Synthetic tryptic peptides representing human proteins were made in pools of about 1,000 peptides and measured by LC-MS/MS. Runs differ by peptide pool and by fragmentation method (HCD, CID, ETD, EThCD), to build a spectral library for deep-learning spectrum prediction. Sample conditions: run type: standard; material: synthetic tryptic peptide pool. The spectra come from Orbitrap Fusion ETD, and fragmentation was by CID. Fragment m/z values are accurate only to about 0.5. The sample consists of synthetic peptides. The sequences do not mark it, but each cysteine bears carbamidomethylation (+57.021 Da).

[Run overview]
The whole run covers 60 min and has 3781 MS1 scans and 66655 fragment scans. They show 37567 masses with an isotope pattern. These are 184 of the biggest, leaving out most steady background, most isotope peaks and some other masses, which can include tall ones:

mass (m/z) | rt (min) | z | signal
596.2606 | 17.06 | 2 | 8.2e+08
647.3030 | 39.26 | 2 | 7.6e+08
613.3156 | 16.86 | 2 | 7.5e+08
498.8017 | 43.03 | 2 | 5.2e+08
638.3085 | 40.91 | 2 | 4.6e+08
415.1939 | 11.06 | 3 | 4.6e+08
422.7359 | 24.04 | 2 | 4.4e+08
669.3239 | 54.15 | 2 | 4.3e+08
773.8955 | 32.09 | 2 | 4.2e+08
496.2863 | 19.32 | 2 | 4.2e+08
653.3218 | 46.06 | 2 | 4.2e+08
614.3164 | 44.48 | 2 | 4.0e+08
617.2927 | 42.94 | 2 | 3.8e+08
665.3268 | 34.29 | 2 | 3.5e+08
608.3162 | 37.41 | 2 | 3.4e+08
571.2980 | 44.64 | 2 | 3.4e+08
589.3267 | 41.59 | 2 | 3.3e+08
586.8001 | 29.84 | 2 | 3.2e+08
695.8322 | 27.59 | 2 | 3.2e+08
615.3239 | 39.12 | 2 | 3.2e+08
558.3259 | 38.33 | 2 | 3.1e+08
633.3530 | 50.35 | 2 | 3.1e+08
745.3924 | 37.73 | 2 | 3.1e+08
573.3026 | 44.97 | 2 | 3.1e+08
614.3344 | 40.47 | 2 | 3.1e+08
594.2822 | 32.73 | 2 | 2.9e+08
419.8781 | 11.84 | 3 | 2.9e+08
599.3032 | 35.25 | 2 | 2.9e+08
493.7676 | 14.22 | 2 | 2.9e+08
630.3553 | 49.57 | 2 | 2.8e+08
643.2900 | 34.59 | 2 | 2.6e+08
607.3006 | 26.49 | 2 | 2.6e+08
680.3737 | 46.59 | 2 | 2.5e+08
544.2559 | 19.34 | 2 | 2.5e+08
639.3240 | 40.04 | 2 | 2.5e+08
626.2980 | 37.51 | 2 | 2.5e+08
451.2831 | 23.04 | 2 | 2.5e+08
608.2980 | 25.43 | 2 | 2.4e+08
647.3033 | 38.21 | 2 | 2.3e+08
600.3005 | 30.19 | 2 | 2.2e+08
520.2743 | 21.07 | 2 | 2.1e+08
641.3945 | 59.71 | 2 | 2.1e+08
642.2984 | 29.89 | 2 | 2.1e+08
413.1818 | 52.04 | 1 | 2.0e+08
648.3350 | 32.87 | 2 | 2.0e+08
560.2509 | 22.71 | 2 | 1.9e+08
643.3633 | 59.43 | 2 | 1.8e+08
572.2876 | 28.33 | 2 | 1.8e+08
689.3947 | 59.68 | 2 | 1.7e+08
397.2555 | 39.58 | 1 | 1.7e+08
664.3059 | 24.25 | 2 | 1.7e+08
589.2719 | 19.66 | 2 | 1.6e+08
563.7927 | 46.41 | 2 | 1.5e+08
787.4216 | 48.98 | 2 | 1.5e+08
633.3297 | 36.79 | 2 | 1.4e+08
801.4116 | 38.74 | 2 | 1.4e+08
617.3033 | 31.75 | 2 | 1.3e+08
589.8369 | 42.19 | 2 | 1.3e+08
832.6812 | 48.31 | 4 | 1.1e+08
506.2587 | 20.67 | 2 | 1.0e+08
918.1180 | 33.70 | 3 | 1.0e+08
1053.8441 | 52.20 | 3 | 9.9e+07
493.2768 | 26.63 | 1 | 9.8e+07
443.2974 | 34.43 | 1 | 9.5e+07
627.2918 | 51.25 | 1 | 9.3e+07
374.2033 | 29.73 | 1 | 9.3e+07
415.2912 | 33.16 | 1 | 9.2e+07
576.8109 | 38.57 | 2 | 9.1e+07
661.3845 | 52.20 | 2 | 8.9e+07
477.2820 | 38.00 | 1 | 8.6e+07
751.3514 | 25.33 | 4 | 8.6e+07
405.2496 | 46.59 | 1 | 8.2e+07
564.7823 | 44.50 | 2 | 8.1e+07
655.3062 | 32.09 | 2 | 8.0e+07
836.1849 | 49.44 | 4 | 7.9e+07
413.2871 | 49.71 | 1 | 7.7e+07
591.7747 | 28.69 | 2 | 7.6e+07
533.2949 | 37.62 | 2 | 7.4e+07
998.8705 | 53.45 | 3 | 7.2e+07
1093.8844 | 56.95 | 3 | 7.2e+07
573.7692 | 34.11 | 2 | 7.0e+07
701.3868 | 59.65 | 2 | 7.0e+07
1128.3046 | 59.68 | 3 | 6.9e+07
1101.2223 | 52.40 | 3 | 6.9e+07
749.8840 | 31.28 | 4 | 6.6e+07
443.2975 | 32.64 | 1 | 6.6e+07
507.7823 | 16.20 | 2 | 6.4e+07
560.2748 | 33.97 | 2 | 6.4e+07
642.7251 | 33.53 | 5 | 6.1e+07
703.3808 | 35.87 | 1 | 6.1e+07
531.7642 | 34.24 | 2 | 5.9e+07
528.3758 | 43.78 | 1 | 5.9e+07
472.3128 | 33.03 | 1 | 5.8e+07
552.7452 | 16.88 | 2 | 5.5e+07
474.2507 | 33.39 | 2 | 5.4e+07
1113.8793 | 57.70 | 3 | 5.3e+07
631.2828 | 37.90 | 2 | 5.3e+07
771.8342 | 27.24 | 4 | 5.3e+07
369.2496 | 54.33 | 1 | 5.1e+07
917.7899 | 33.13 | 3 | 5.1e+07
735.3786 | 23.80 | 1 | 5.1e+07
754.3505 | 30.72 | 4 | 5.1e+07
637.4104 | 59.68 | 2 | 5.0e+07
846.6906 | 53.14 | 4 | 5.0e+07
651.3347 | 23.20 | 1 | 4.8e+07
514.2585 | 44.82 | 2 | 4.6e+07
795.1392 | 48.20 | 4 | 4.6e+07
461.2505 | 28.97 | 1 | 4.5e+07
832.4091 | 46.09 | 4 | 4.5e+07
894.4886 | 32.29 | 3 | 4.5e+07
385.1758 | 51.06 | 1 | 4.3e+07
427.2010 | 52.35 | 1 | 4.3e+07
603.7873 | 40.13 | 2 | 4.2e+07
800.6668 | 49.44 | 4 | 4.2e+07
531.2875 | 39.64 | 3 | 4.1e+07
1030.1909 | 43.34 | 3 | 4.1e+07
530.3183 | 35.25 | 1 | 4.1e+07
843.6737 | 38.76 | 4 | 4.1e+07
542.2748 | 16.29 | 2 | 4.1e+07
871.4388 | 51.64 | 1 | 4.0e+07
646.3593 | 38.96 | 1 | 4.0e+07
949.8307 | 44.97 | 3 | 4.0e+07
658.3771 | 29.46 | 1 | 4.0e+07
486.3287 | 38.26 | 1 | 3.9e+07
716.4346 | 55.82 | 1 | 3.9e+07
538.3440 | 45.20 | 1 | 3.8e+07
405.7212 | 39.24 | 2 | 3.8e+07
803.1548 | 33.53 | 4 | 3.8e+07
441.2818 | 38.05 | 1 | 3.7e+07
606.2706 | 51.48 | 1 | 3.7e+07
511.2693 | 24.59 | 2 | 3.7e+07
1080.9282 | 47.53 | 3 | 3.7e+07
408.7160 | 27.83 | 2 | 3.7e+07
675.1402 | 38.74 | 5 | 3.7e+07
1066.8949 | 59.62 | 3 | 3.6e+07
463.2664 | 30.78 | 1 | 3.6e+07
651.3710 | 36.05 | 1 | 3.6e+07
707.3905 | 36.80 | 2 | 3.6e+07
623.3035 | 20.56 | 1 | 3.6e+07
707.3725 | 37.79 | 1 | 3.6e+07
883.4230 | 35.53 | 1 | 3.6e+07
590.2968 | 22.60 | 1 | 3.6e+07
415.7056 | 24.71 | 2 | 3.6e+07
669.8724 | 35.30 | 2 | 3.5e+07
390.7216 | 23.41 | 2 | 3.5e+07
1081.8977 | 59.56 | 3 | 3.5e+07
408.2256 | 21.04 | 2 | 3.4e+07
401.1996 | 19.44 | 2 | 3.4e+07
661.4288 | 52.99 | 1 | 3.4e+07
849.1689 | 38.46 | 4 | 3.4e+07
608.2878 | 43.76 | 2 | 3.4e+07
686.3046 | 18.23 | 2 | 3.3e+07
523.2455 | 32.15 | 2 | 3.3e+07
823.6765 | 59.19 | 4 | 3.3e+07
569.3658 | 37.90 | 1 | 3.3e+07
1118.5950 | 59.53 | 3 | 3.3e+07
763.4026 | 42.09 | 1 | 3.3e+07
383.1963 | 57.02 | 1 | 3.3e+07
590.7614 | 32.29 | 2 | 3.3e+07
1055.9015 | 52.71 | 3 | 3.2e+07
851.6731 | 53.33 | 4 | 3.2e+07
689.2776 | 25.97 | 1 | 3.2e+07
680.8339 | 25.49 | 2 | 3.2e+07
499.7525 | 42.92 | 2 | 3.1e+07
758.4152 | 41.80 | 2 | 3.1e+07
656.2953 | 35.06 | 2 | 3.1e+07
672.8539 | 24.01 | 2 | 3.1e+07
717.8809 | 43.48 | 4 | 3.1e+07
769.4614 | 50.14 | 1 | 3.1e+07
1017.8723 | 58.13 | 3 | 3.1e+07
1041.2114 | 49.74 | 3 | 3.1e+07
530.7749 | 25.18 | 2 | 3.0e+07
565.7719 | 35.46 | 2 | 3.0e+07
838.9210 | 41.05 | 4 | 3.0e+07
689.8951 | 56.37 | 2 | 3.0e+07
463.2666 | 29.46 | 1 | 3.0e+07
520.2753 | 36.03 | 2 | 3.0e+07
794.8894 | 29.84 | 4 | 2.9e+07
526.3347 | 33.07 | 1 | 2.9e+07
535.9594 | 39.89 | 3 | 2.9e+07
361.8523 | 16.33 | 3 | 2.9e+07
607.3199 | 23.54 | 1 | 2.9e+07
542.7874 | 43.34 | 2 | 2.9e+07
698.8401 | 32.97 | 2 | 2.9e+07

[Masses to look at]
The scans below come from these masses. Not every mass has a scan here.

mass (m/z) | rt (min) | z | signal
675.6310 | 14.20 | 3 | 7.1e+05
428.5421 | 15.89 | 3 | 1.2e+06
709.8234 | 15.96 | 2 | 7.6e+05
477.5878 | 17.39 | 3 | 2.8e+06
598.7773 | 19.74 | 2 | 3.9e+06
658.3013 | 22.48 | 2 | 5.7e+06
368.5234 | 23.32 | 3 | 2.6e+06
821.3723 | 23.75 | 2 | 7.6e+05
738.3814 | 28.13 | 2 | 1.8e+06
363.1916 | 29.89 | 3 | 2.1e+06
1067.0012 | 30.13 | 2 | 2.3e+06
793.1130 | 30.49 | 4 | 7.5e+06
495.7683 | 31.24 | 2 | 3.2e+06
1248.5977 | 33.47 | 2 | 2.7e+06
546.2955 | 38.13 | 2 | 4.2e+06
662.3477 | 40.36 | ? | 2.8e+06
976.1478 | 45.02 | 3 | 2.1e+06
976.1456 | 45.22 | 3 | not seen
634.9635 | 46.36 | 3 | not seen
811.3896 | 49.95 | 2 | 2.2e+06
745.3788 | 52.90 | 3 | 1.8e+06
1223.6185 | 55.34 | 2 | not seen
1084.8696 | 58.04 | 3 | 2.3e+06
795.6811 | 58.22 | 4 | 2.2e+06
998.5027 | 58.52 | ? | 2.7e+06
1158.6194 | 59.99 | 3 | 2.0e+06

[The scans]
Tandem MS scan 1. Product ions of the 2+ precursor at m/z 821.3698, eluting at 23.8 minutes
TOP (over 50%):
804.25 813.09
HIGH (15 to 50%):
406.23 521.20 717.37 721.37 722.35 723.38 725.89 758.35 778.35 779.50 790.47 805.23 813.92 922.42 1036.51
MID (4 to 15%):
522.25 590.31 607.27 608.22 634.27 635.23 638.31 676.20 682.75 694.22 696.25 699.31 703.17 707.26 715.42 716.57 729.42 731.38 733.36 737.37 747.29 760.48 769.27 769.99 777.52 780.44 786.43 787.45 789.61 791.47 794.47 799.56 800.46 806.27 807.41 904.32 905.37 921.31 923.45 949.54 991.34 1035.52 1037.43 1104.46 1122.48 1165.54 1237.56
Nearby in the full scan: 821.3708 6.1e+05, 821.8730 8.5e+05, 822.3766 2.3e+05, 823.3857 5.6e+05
Peak identities: 406.23 y4, 521.20 y5, 590.31 b5-NH3, 607.27 b5, 634.27 y6, 635.23 y6 M+1, 676.20 b6-H2O, 694.22 b6, 703.17 y7-H2O, 721.37 y7, 804.25 b7-H2O, 904.32 b8-NH3, 921.31 b8, 991.34 b9-NH3, 1035.52 y10, 1104.46 b10-NH3
Possible peptides:
- YDAQESQVSLDGRSS, 99%

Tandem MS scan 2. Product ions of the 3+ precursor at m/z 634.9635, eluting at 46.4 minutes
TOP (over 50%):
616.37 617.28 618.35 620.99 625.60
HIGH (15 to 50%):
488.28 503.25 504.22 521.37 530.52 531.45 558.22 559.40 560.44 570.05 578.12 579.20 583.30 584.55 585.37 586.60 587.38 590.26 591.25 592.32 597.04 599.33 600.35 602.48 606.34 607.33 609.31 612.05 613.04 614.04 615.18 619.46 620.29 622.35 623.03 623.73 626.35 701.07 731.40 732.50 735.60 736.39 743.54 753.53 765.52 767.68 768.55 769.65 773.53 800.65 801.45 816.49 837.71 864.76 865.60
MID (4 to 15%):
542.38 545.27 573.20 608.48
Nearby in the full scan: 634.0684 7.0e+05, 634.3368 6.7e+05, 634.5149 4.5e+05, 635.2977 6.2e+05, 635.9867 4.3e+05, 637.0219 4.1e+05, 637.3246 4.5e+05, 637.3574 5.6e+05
Peak identities: 503.25 y4, 558.22 b4, 586.60 b9²⁺, 618.35 y5, 619.46 y5 M+1, 701.07 b11²⁺, 731.40 y6, 732.50 y6 M+1, 765.52 b12²⁺
Possible peptides:
- HFSWEEWGLLDEAQR, 99%

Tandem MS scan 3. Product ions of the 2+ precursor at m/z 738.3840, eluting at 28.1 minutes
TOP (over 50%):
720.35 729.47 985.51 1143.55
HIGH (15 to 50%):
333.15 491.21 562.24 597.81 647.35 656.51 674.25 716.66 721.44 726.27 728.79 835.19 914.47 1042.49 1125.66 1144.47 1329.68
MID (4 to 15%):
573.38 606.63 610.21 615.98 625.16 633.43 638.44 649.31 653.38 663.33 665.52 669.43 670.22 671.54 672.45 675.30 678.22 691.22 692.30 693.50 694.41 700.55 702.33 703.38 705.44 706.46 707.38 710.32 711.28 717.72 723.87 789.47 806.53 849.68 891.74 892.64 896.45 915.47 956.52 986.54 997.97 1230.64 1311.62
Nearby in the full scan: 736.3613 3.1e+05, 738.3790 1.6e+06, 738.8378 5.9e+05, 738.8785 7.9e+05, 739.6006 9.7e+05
Peak identities: 333.15 y3, 491.21 y5, 562.24 y6, 656.51 b14-H2O²⁺, 675.30 y7, 729.47 prec-H2O²⁺, 896.45 b9-H2O or y9-NH3, 914.47 b9, 915.47 b9 M+1, 985.51 b10, 986.54 b10 M+1, 1042.49 b11, 1143.55 b12, 1144.47 b12 M+1, 1230.64 b13, 1311.62 b14-H2O, 1329.68 b14
Possible peptides:
- ASVYAAHTLAGTSVQ, 90%

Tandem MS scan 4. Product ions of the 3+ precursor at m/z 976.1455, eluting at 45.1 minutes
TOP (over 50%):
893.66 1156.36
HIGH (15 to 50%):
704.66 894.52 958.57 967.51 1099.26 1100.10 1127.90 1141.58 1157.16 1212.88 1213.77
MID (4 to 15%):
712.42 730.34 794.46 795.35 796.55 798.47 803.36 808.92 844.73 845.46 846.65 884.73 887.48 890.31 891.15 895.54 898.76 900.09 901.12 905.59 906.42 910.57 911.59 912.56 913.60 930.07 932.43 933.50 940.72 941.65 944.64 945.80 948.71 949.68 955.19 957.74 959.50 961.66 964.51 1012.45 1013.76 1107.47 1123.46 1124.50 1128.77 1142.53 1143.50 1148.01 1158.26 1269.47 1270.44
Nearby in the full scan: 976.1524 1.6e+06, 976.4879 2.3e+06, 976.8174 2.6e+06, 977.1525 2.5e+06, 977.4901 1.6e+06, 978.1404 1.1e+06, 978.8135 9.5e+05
Peak identities: 704.66 y12²⁺, 730.34 b7, 890.31 y25³⁺, 893.66 y16²⁺, 1012.45 b10, 1099.26 y20²⁺, 1123.46 b11-H2O, 1124.50 b11-NH3, 1127.90 y21²⁺, 1141.58 b11, 1142.53 b11 M+1, 1156.36 y22²⁺, 1212.88 y23²⁺
Possible peptides:
- EEMLLGGPGQEPPPSPSLDDYVRSISR, 90%

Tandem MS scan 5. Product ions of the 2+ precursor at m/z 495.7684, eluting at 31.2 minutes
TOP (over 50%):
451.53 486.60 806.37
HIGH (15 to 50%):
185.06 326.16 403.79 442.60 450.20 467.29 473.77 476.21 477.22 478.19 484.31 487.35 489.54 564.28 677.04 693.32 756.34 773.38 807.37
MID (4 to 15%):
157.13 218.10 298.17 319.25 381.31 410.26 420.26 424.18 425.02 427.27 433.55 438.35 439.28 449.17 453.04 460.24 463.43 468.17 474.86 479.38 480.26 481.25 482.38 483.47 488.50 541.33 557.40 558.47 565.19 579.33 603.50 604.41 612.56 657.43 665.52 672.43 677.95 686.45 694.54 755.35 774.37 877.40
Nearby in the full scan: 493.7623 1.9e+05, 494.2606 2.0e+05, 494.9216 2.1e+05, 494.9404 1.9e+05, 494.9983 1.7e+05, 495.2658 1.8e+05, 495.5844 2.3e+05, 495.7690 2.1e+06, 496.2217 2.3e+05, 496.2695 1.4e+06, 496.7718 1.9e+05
Peak identities: 157.13 a2, 185.06 b2, 218.10 y2, 298.17 b3, 319.25 y3, 403.79 y7²⁺, 410.26 b4-NH3, 427.27 b4, 450.20 y4, 451.53 b8²⁺, 486.60 prec-H2O²⁺, 541.33 b5, 564.28 y5, 565.19 y5 M+1, 672.43 b6, 693.32 y6, 755.35 b7-H2O, 756.34 b7-NH3, 773.38 b7, 774.37 b7 M+1, 806.37 y7, 807.37 y7 M+1, 877.40 y8
Possible peptides:
- LALENMTKA, 99%

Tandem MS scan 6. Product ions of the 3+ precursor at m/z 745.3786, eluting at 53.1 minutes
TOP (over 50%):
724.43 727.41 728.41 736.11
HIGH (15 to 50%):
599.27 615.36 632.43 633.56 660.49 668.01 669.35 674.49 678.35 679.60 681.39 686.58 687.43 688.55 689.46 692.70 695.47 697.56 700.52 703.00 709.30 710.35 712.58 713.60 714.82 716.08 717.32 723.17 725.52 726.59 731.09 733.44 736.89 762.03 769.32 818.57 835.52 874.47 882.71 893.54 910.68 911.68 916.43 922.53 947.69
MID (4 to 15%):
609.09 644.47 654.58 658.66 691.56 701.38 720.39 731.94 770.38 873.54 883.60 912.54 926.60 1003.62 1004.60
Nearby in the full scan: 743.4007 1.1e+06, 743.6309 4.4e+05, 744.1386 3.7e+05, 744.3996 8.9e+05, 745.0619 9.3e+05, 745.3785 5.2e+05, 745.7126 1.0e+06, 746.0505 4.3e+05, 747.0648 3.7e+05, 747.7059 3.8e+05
Peak identities: 599.27 y5, 633.56 b11²⁺, 668.01 b12-H2O²⁺, 712.58 y6, 713.60 y6 M+1, 736.11 y13²⁺, 762.03 b14²⁺, 769.32 y7, 770.38 y7 M+1, 818.57 b15²⁺
Possible peptides:
- HDAAQLQQLFLSLGLEENAH, 60%

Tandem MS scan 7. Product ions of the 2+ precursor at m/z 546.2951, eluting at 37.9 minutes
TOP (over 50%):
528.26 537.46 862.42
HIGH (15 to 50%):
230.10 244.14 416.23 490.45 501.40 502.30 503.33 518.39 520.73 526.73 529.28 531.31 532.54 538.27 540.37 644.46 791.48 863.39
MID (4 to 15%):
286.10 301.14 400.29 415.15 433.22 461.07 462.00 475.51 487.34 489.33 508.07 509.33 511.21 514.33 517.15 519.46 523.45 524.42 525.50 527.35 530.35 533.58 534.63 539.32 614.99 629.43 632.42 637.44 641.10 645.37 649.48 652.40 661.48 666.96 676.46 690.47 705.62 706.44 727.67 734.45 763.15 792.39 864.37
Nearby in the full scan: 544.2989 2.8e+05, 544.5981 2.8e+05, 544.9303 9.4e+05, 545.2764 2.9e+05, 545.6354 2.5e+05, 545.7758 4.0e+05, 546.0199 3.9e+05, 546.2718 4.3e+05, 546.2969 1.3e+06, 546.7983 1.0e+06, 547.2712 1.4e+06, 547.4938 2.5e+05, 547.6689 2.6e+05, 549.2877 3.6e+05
Peak identities: 230.10 b2, 301.14 b3, 416.23 y4, 529.28 y5, 530.35 y5 M+1, 537.46 prec-H2O²⁺, 644.46 y6, 645.37 y6 M+1, 791.48 y7, 792.39 y7 M+1, 862.42 y8, 863.39 y8 M+1
Possible peptides:
- TQAFDIGALR, 99%

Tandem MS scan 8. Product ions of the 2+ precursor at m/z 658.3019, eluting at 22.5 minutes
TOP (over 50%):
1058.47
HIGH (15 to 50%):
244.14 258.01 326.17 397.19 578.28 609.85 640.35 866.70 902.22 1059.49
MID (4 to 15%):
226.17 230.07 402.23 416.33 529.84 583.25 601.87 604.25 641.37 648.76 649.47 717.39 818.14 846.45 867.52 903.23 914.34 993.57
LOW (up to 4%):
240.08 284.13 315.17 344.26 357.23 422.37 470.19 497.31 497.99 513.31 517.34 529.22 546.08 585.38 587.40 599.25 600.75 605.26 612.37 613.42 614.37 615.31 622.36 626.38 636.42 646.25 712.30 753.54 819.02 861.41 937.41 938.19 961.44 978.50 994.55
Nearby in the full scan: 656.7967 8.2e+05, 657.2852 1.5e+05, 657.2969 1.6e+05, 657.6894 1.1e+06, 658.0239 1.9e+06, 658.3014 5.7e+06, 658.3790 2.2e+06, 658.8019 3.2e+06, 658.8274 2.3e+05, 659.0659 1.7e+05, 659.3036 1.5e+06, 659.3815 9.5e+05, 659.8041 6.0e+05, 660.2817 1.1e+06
Peak identities: 230.07 a2, 240.08 b2-H2O, 258.01 b2, 402.23 y3, 470.19 b4, 517.34 y4, 529.84 y9²⁺, 599.25 b5, 604.25 y5, 605.26 y5 M+1, 609.85 y10²⁺, 649.47 prec-H2O²⁺, 712.30 b6, 717.39 y6, 846.45 y7, 914.34 b8, 1058.47 y9, 1059.49 y9 M+1
Possible peptides:
- PCPDEISDVQR, 99%

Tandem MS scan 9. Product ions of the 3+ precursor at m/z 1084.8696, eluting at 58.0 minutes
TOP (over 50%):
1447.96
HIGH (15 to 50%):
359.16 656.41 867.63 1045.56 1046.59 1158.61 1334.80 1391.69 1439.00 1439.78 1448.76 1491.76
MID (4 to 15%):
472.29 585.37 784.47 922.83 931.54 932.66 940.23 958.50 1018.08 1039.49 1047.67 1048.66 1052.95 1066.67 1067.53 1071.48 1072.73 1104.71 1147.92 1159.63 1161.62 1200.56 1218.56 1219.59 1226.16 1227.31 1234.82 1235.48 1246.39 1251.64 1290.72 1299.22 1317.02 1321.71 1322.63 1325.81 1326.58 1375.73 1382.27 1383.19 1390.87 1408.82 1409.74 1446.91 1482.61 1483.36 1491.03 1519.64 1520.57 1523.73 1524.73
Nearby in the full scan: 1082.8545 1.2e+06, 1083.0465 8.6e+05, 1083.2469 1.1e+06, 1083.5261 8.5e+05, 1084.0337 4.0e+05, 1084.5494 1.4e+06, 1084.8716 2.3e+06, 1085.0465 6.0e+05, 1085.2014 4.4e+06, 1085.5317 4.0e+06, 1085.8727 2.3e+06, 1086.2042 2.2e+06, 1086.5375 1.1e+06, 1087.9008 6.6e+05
Peak identities: 359.16 y3, 472.29 y4, 585.37 y5, 656.41 y6, 784.47 y7, 867.63 y15²⁺, 922.83 b16²⁺, 931.54 y8, 932.66 y8 M+1, 958.50 b8, 1018.08 y18²⁺, 1045.56 y9, 1046.59 y9 M+1, 1071.48 b9, 1104.71 b19²⁺, 1158.61 y10, 1159.63 y10 M+1, 1161.62 b20²⁺, 1200.56 b10-H2O, 1218.56 b10, 1219.59 b10 M+1, 1226.16 b21-H2O²⁺, 1246.39 y22²⁺, 1299.22 b22²⁺, 1321.71 y11, 1322.63 y11 M+1, 1325.81 b23-H2O²⁺, 1334.80 b23²⁺, 1382.27 b24-H2O²⁺, 1408.82 y12, 1409.74 y12 M+1, 1447.96 b25²⁺, 1491.03 b26²⁺, 1519.64 b13, 1520.57 b13 M+1, 1523.73 y13, 1524.73 y13 M+1
Possible peptides:
- EECSQKPVLFGEDPLDSYLNFQALISPR, 99%

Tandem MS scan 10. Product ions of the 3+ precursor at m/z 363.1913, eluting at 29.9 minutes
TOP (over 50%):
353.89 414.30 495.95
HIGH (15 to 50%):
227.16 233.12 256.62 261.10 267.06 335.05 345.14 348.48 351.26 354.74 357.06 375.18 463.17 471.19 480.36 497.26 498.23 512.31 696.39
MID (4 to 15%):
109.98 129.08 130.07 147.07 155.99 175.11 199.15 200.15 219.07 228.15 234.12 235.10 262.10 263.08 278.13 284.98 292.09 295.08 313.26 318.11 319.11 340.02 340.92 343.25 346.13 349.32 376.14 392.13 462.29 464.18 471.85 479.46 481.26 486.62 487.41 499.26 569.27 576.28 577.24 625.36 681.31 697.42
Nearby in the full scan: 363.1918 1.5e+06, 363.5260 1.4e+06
Peak identities: 109.98 imm(H), 129.08 y1-H2O, 130.07 y1-NH3, 147.07 y1, 233.12 a2, 256.62 y4²⁺, 261.10 b2, 262.10 y2, 313.26 y5²⁺, 357.06 b6²⁺, 375.18 y3, 376.14 y3 M+1, 392.13 b3, 414.30 y7²⁺, 463.17 b4, 464.18 b4 M+1, 471.19 b8²⁺, 495.95 y8²⁺, 512.31 y4, 576.28 b5, 625.36 y5, 696.39 y6, 697.42 y6 M+1
Possible peptides:
- PYMAIHLDK, 99%

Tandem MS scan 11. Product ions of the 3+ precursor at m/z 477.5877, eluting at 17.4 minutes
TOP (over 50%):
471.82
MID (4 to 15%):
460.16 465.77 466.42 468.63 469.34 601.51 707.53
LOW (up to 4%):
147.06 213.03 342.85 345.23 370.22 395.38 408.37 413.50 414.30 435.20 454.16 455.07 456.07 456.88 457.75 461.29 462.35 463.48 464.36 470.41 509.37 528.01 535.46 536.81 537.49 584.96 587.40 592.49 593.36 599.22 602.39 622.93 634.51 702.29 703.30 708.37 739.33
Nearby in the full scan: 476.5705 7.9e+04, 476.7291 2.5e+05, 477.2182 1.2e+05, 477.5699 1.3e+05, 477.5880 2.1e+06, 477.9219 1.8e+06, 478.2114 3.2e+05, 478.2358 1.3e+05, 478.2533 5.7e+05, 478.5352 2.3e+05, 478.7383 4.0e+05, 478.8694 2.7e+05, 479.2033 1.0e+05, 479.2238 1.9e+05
Peak identities: 342.85 y6-H2O²⁺, 460.16 a4, 463.48 y8-H2O²⁺, 471.82 prec-H2O³⁺, 536.81 y9²⁺, 587.40 y5, 592.49 y10-H2O²⁺, 601.51 y10²⁺, 702.29 y6, 703.30 y6 M+1
Possible peptides:
- QTEEKIDNQVVK, 99%

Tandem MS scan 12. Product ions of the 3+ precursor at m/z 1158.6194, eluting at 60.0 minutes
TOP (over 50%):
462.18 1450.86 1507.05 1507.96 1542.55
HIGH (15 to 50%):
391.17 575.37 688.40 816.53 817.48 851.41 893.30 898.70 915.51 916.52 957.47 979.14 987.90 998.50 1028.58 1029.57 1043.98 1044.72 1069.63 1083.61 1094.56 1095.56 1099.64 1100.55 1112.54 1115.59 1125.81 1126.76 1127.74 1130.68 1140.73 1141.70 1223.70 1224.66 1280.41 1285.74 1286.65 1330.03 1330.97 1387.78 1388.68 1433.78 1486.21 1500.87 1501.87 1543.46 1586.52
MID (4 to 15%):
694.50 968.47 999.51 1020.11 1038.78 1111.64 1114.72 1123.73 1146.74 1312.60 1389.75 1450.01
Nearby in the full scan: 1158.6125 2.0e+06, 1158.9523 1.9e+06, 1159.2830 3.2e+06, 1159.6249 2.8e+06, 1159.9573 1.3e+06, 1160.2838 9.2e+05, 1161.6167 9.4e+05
Peak identities: 391.17 y3, 462.18 y4, 575.37 y5, 688.40 y6, 694.50 b12²⁺, 816.53 y7, 851.41 b8, 915.51 y8, 916.52 y8 M+1, 987.90 y17²⁺, 998.50 b9, 1028.58 y9, 1029.57 y9 M+1, 1043.98 y18²⁺, 1083.61 a10, 1095.56 b19²⁺, 1099.64 y10, 1100.55 y10 M+1, 1111.64 b10, 1125.81 y19²⁺, 1223.70 b21²⁺, 1224.66 b11, 1280.41 b22²⁺, 1285.74 y11, 1286.65 y11 M+1, 1312.60 y22²⁺, 1330.03 b23²⁺, 1387.78 b12, 1388.68 b12 M+1, 1500.87 b13, 1507.05 b26²⁺, 1542.55 b27²⁺
Possible peptides:
- DLSHITALFLLYLPEEDAFWALVQLLASER, 99%

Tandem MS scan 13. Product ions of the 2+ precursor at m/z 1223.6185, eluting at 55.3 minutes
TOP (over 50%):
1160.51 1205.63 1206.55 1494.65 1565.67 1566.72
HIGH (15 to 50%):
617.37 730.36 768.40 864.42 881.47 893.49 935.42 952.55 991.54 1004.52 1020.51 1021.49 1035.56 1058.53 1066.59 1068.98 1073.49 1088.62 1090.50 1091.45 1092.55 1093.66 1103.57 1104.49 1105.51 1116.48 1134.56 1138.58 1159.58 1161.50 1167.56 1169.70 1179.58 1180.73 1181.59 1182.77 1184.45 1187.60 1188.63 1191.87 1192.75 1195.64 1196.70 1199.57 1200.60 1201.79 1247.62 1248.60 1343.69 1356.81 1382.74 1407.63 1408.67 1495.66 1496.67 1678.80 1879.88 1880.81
Peak identities: 617.37 y6, 730.36 y7, 768.40 b7, 864.42 b8-NH3, 881.47 b8, 893.49 y8, 935.42 b9-NH3, 952.55 b9, 1021.49 b10-H2O, 1068.98 y20²⁺, 1103.57 y10, 1160.51 y11, 1161.50 y11 M+1, 1199.57 b11, 1247.62 y12, 1248.60 y12 M+1, 1343.69 b13, 1407.63 y13, 1408.67 y13 M+1, 1494.65 y14, 1495.66 y14 M+1, 1565.67 y15, 1566.72 y15 M+1, 1678.80 y16, 1879.88 y18, 1880.81 y18 M+1
Possible peptides:
- LPVWASNIASCSGPLYLAAVYGH, 99%

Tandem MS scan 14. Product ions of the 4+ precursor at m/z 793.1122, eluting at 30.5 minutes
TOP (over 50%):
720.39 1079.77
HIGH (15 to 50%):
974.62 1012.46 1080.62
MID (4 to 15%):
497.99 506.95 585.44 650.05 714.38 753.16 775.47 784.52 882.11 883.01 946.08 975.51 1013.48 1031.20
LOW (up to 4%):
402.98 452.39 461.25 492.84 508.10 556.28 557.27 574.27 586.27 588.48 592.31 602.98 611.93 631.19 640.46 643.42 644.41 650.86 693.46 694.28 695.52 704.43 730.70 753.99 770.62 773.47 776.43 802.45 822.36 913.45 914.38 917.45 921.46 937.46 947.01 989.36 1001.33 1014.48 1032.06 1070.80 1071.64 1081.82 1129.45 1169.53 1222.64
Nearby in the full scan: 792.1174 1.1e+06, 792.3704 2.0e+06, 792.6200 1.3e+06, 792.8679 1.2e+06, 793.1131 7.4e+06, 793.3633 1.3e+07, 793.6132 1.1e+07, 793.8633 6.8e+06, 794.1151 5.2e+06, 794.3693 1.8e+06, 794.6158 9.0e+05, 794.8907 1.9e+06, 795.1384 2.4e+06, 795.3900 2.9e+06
Peak identities: 557.27 y5, 585.44 y11²⁺, 694.28 y6, 720.39 y20³⁺, 775.47 b15-H2O²⁺, 784.52 b15²⁺, 882.11 y16²⁺, 913.45 b9, 914.38 b9 M+1, 946.08 y17²⁺, 974.62 y18²⁺, 1012.46 b10, 1013.48 b10 M+1, 1031.20 y19²⁺, 1079.77 y20²⁺, 1169.53 y11, 1222.64 b12
Possible peptides:
- GHILSGTSCVPLGQCGCTDPAGSYHPVGER, 99%

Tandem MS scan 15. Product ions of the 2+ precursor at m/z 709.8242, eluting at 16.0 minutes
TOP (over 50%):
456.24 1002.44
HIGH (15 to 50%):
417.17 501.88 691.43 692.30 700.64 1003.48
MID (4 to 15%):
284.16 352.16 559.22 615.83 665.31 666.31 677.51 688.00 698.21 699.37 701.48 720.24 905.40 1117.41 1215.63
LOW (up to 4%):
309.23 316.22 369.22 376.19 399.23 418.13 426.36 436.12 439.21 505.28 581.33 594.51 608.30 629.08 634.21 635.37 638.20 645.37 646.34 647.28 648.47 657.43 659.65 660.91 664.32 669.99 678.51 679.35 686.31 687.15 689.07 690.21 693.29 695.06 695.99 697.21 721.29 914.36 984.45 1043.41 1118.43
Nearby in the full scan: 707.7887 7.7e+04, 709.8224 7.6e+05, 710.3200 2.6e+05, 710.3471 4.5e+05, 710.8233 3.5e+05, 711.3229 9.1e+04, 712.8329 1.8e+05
Peak identities: 284.16 b3-H2O, 376.19 y4, 399.23 b4-H2O, 417.17 b4, 418.13 b4 M+1, 501.88 y10²⁺, 505.28 y5, 559.22 y11²⁺, 615.83 y12²⁺, 699.37 b7, 700.64 prec-H2O²⁺, 720.24 y7, 721.29 y7 M+1, 905.40 y9, 914.36 b9, 984.45 y10-H2O, 1002.44 y10, 1003.48 y10 M+1, 1043.41 b10, 1117.41 y11, 1118.43 y11 M+1, 1215.63 b12
Possible peptides:
- TSLDPGQSQEGDGK, 99%

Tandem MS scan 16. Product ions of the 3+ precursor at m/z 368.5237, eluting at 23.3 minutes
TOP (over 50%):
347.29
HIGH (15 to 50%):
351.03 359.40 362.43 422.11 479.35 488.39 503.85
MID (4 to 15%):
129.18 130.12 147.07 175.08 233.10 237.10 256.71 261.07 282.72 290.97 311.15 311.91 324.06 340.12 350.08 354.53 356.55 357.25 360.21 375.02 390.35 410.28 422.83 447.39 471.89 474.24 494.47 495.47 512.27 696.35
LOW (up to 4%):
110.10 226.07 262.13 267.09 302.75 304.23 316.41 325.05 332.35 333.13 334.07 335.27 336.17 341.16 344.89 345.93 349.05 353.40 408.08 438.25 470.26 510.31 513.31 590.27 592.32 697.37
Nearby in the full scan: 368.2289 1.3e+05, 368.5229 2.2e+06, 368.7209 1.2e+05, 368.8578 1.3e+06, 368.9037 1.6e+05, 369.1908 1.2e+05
Against scan 10, this peptide measures about 16.00 Da heavier. Shared peaks include that scan's b2, y1, y4, y4²⁺ and y6. Moved by the same mass, divided by the ion's charge: scan 10's b3 to 408.08, b5 to 592.32, b8²⁺ to 479.35, y8²⁺ to 503.85.
Peak identities: 110.10 imm(H), 147.07 y1, 233.10 a2 or y6³⁺, 256.71 y4²⁺, 261.07 b2, 356.55 b6-H2O²⁺ or b6-NH3²⁺, 408.08 b3, 422.11 y7²⁺ or b7²⁺, 479.35 b8²⁺, 503.85 y8²⁺, 512.27 y4, 513.31 y4 M+1, 592.32 b5, 696.35 y6
Possible peptides:
- PYM[Oxidation]AIHLDK, 99%

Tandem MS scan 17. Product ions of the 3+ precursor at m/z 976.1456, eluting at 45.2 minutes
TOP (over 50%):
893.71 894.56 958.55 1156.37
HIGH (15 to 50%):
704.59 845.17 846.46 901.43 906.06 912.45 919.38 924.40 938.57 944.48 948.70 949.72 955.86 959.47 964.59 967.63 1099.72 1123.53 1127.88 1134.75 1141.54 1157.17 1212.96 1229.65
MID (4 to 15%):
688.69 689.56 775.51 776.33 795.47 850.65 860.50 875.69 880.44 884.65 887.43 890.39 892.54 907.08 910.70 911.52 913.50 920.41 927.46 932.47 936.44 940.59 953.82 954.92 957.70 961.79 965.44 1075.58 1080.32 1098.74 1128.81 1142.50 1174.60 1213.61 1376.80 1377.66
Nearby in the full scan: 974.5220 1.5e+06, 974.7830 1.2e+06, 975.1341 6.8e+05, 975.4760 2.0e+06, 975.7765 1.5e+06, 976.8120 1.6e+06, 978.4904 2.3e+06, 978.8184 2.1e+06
Same precursor as scan 4 and at about the same time. Recurring here: scan 4's b11, y16²⁺, y21²⁺, y22²⁺ and y23²⁺.
Peak identities: 845.17 y15²⁺, 880.44 y7, 893.71 y16²⁺, 1123.53 b11-H2O, 1127.88 y21²⁺, 1141.54 b11, 1142.50 b11 M+1, 1156.37 y22²⁺, 1212.96 y23²⁺, 1376.80 b26²⁺
Possible peptides:
- EEMLLGGPGQEPPPSPSLDDYVRSISR, 90%

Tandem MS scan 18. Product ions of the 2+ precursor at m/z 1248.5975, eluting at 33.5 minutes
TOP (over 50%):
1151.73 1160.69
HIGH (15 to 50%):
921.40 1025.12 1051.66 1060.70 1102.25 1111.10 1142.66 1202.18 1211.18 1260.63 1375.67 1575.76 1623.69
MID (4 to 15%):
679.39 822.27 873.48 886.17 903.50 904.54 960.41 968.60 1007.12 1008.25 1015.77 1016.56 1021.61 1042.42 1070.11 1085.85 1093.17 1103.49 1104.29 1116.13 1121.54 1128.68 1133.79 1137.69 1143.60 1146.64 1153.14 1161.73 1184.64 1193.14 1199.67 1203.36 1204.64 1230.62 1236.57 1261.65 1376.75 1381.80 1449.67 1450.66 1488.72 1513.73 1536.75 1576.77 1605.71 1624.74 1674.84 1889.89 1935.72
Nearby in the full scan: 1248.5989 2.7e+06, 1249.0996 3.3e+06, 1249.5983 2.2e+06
Compared with scan 1, the neutral mass is about 854.46 Da heavier. Shared peaks include that scan's b8. Moved by the same mass: scan 1's y4 to 1260.63 (y13 here), y5 to 1375.67 (y14 here), y6 to 1488.72 (y15 here), y7 to 1575.76 (y16 here), y10 to 1889.89 (y19 here).
Peak identities: 679.39 y14-H2O²⁺, 822.27 b7, 873.48 y9, 903.50 b8-H2O, 904.54 b8-H2O M+1, 921.40 b8, 960.41 y10, 1025.12 b19²⁺, 1051.66 b20-H2O²⁺, 1060.70 b20²⁺, 1111.10 b21²⁺, 1121.54 b10, 1151.73 b22-H2O²⁺, 1160.69 b22²⁺, 1202.18 b23-H2O²⁺, 1211.18 b23²⁺, 1236.57 b11, 1260.63 y13, 1261.65 y13 M+1, 1375.67 y14, 1376.75 y14 M+1, 1449.67 b13, 1450.66 b13 M+1, 1488.72 y15, 1536.75 b14, 1575.76 y16, 1576.77 y16 M+1, 1605.71 b15-H2O, 1623.69 b15, 1624.74 b15 M+1, 1674.84 y17, 1889.89 y19, 1935.72 b18
Possible peptides:
- YDAQESQVSLDGRSSPSQIATVTG, 99%

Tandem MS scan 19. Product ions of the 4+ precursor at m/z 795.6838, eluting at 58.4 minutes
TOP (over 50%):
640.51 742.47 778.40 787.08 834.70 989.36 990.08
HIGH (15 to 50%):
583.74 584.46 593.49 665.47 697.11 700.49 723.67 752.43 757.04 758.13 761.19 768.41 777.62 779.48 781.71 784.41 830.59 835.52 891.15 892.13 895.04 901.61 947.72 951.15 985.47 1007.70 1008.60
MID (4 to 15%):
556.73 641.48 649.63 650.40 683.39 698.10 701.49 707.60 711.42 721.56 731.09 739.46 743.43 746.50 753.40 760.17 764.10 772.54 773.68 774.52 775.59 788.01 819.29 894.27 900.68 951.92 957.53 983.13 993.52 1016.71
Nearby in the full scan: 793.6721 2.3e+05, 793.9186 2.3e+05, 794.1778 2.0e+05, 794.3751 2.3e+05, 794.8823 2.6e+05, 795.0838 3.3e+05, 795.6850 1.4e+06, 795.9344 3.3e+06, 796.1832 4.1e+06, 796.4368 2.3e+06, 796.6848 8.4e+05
Peak identities: 640.51 y11²⁺, 697.11 y12²⁺, 757.04 b14²⁺, 761.19 y13²⁺, 830.59 b15²⁺, 834.70 y14²⁺, 891.15 y15²⁺, 947.72 y16²⁺, 951.15 b17²⁺, 989.36 y26³⁺, 1007.70 b18²⁺
Possible peptides:
- VDPPLHGPPNDFLIFQIIPLHSLSIM[Oxidation]PR, 90%

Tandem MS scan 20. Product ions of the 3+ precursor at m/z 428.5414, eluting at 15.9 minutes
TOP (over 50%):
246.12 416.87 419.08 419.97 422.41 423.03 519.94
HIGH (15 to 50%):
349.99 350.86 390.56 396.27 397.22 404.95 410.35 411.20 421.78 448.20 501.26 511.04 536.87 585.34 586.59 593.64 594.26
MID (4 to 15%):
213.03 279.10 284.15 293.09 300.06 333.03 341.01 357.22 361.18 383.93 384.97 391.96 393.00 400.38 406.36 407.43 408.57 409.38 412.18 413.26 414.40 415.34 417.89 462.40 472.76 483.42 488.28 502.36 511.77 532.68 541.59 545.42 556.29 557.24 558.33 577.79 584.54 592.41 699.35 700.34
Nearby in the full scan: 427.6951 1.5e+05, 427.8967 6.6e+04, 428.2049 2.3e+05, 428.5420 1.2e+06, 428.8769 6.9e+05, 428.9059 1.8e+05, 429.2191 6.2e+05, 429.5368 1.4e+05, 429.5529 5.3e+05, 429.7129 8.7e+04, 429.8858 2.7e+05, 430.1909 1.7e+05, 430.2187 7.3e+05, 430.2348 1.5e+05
Peak identities: 246.12 y2, 284.15 b5-H2O²⁺ or y5-H2O²⁺, 361.18 y3, 396.27 y10³⁺, 419.08 b7²⁺, 448.20 y4, 462.40 b8²⁺, 488.28 y8²⁺, 519.94 b9²⁺, 545.42 y9²⁺, 585.34 b5 or y5, 593.64 y10²⁺, 699.35 y6 or b6
Possible peptides:
- PPNIYNHSDAR, 99%

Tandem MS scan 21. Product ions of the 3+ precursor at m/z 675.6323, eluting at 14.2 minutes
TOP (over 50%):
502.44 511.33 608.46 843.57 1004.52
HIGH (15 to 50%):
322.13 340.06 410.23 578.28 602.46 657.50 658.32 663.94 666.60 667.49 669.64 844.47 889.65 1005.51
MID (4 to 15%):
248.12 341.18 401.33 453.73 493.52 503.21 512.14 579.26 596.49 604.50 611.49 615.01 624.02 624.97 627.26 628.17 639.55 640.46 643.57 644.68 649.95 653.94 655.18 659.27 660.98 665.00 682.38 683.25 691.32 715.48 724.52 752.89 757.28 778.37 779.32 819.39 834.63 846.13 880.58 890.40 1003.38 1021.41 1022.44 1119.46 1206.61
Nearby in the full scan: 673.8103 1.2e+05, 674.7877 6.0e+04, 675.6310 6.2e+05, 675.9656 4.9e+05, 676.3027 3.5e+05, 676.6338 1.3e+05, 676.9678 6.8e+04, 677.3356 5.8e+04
Peak identities: 248.12 y2, 322.13 b3-H2O, 340.06 b3, 401.33 b8-H2O²⁺, 410.23 b8²⁺, 453.73 b9²⁺, 511.33 b10²⁺, 578.28 y6, 579.26 y6 M+1, 608.46 y18³⁺, 669.64 prec-H2O³⁺, 682.38 b7, 683.25 b7 M+1, 691.32 y7, 715.48 b14-H2O²⁺, 724.52 b14²⁺, 752.89 b15²⁺, 778.37 y8, 779.32 y8 M+1, 819.39 b8, 843.57 y17²⁺, 880.58 b18-H2O²⁺, 889.65 b18²⁺, 1003.38 b10-H2O, 1004.52 y10, 1005.51 y10 M+1, 1021.41 b10, 1022.44 b10 M+1, 1119.46 y11, 1206.61 y12
Possible peptides:
- SDHPSSAHSDPESLGGTDTK, 99%

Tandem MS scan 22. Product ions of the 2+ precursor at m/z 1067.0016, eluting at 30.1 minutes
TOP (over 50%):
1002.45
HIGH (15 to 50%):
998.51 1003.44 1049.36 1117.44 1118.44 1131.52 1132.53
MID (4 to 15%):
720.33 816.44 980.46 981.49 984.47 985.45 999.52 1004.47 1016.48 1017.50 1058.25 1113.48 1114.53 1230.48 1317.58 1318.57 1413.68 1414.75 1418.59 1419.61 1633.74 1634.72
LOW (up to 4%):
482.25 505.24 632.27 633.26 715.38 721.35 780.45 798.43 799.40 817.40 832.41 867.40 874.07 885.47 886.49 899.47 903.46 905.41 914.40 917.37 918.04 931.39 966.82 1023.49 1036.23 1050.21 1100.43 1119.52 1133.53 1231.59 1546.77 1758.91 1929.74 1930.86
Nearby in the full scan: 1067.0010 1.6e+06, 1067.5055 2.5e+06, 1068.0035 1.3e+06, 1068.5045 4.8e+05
Compared with scan 15, the neutral mass is about 714.35 Da heavier. The peaks in common include scan 15's y5, y7, y9, y10 and y11. Moved by the same mass: that scan's b4 to 1131.52 (b11 here), b7 to 1413.68 (b14 here), b12 to 1929.74 (b19 here).
Peak identities: 482.25 b5-H2O, 505.24 y5, 633.26 y6, 715.38 b7, 720.33 y7, 721.35 y7 M+1, 798.43 b8-H2O, 816.44 b8, 874.07 y17²⁺, 885.47 b9-H2O, 903.46 b9, 905.41 y9, 917.37 y18²⁺, 984.47 y10-H2O, 998.51 b10-H2O, 1002.45 y10, 1003.44 y10 M+1, 1016.48 b10, 1017.50 b10 M+1, 1100.43 y11-NH3, 1113.48 b11-H2O, 1117.44 y11, 1118.44 y11 M+1, 1131.52 b11, 1132.53 b11 M+1, 1230.48 y12, 1231.59 y12 M+1, 1317.58 y13, 1318.57 y13 M+1, 1413.68 b14, 1414.75 b14 M+1, 1418.59 y14, 1419.61 y14 M+1, 1546.77 y15, 1633.74 y16, 1634.72 y16 M+1, 1929.74 b19, 1930.86 b19 M+1
Possible peptides:
- AEVSLSQTSLDPGQSQEGDGK, 99%

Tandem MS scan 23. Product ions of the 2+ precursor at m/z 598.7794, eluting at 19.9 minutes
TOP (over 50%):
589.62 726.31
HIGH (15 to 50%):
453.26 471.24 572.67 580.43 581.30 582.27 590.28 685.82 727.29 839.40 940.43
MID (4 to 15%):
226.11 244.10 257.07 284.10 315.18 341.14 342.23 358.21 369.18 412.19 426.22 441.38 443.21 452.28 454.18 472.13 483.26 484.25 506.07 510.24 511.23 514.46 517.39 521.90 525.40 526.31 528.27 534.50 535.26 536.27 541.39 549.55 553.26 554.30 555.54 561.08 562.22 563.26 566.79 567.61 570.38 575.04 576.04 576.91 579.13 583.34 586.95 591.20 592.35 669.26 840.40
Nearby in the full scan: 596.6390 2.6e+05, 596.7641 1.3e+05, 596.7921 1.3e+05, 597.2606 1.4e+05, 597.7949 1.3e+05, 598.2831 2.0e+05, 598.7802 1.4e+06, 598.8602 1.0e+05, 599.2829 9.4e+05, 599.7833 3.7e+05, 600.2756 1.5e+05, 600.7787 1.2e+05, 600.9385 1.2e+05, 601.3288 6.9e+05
Peak identities: 257.07 b3, 341.14 b4-NH3, 358.21 b4, 453.26 y3, 454.18 y3 M+1, 471.24 b5, 472.13 b5 M+1, 510.24 b6-H2O, 528.27 b6, 554.30 y10-H2O²⁺, 563.26 y10²⁺, 582.27 y4, 589.62 prec-H2O²⁺, 669.26 y5, 726.31 y6, 839.40 y7, 840.40 y7 M+1, 940.43 y8
Possible peptides:
- AGQTLGSEYDR, 99%

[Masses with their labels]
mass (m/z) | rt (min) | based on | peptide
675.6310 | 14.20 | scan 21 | SDHPSSAHSDPESLGGTDTK
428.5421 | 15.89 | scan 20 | PPNIYNHSDAR
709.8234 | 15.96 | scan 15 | TSLDPGQSQEGDGK
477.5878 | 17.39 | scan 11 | QTEEKIDNQVVK
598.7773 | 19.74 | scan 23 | AGQTLGSEYDR
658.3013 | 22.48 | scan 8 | PCPDEISDVQR
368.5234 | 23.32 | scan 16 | PYM[Oxidation]AIHLDK
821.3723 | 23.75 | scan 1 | YDAQESQVSLDGRSS
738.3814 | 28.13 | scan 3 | ASVYAAHTLAGTSVQ
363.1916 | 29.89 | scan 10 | PYMAIHLDK
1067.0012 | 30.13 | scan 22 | AEVSLSQTSLDPGQSQEGDGK
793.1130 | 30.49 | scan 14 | GHILSGTSCVPLGQCGCTDPAGSYHPVGER
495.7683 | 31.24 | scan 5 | LALENMTKA
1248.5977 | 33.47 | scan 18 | YDAQESQVSLDGRSSPSQIATVTG
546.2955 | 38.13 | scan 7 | TQAFDIGALR
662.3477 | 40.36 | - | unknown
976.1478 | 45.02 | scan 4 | EEMLLGGPGQEPPPSPSLDDYVRSISR
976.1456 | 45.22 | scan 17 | EEMLLGGPGQEPPPSPSLDDYVRSISR
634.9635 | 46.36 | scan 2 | HFSWEEWGLLDEAQR
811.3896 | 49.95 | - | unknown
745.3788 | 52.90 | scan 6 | HDAAQLQQLFLSLGLEENAH (uncertain)
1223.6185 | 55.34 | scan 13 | LPVWASNIASCSGPLYLAAVYGH
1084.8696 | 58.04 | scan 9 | EECSQKPVLFGEDPLDSYLNFQALISPR
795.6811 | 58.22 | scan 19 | VDPPLHGPPNDFLIFQIIPLHSLSIM[Oxidation]PR
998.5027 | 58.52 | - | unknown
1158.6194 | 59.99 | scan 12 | DLSHITALFLLYLPEEDAFWALVQLLASER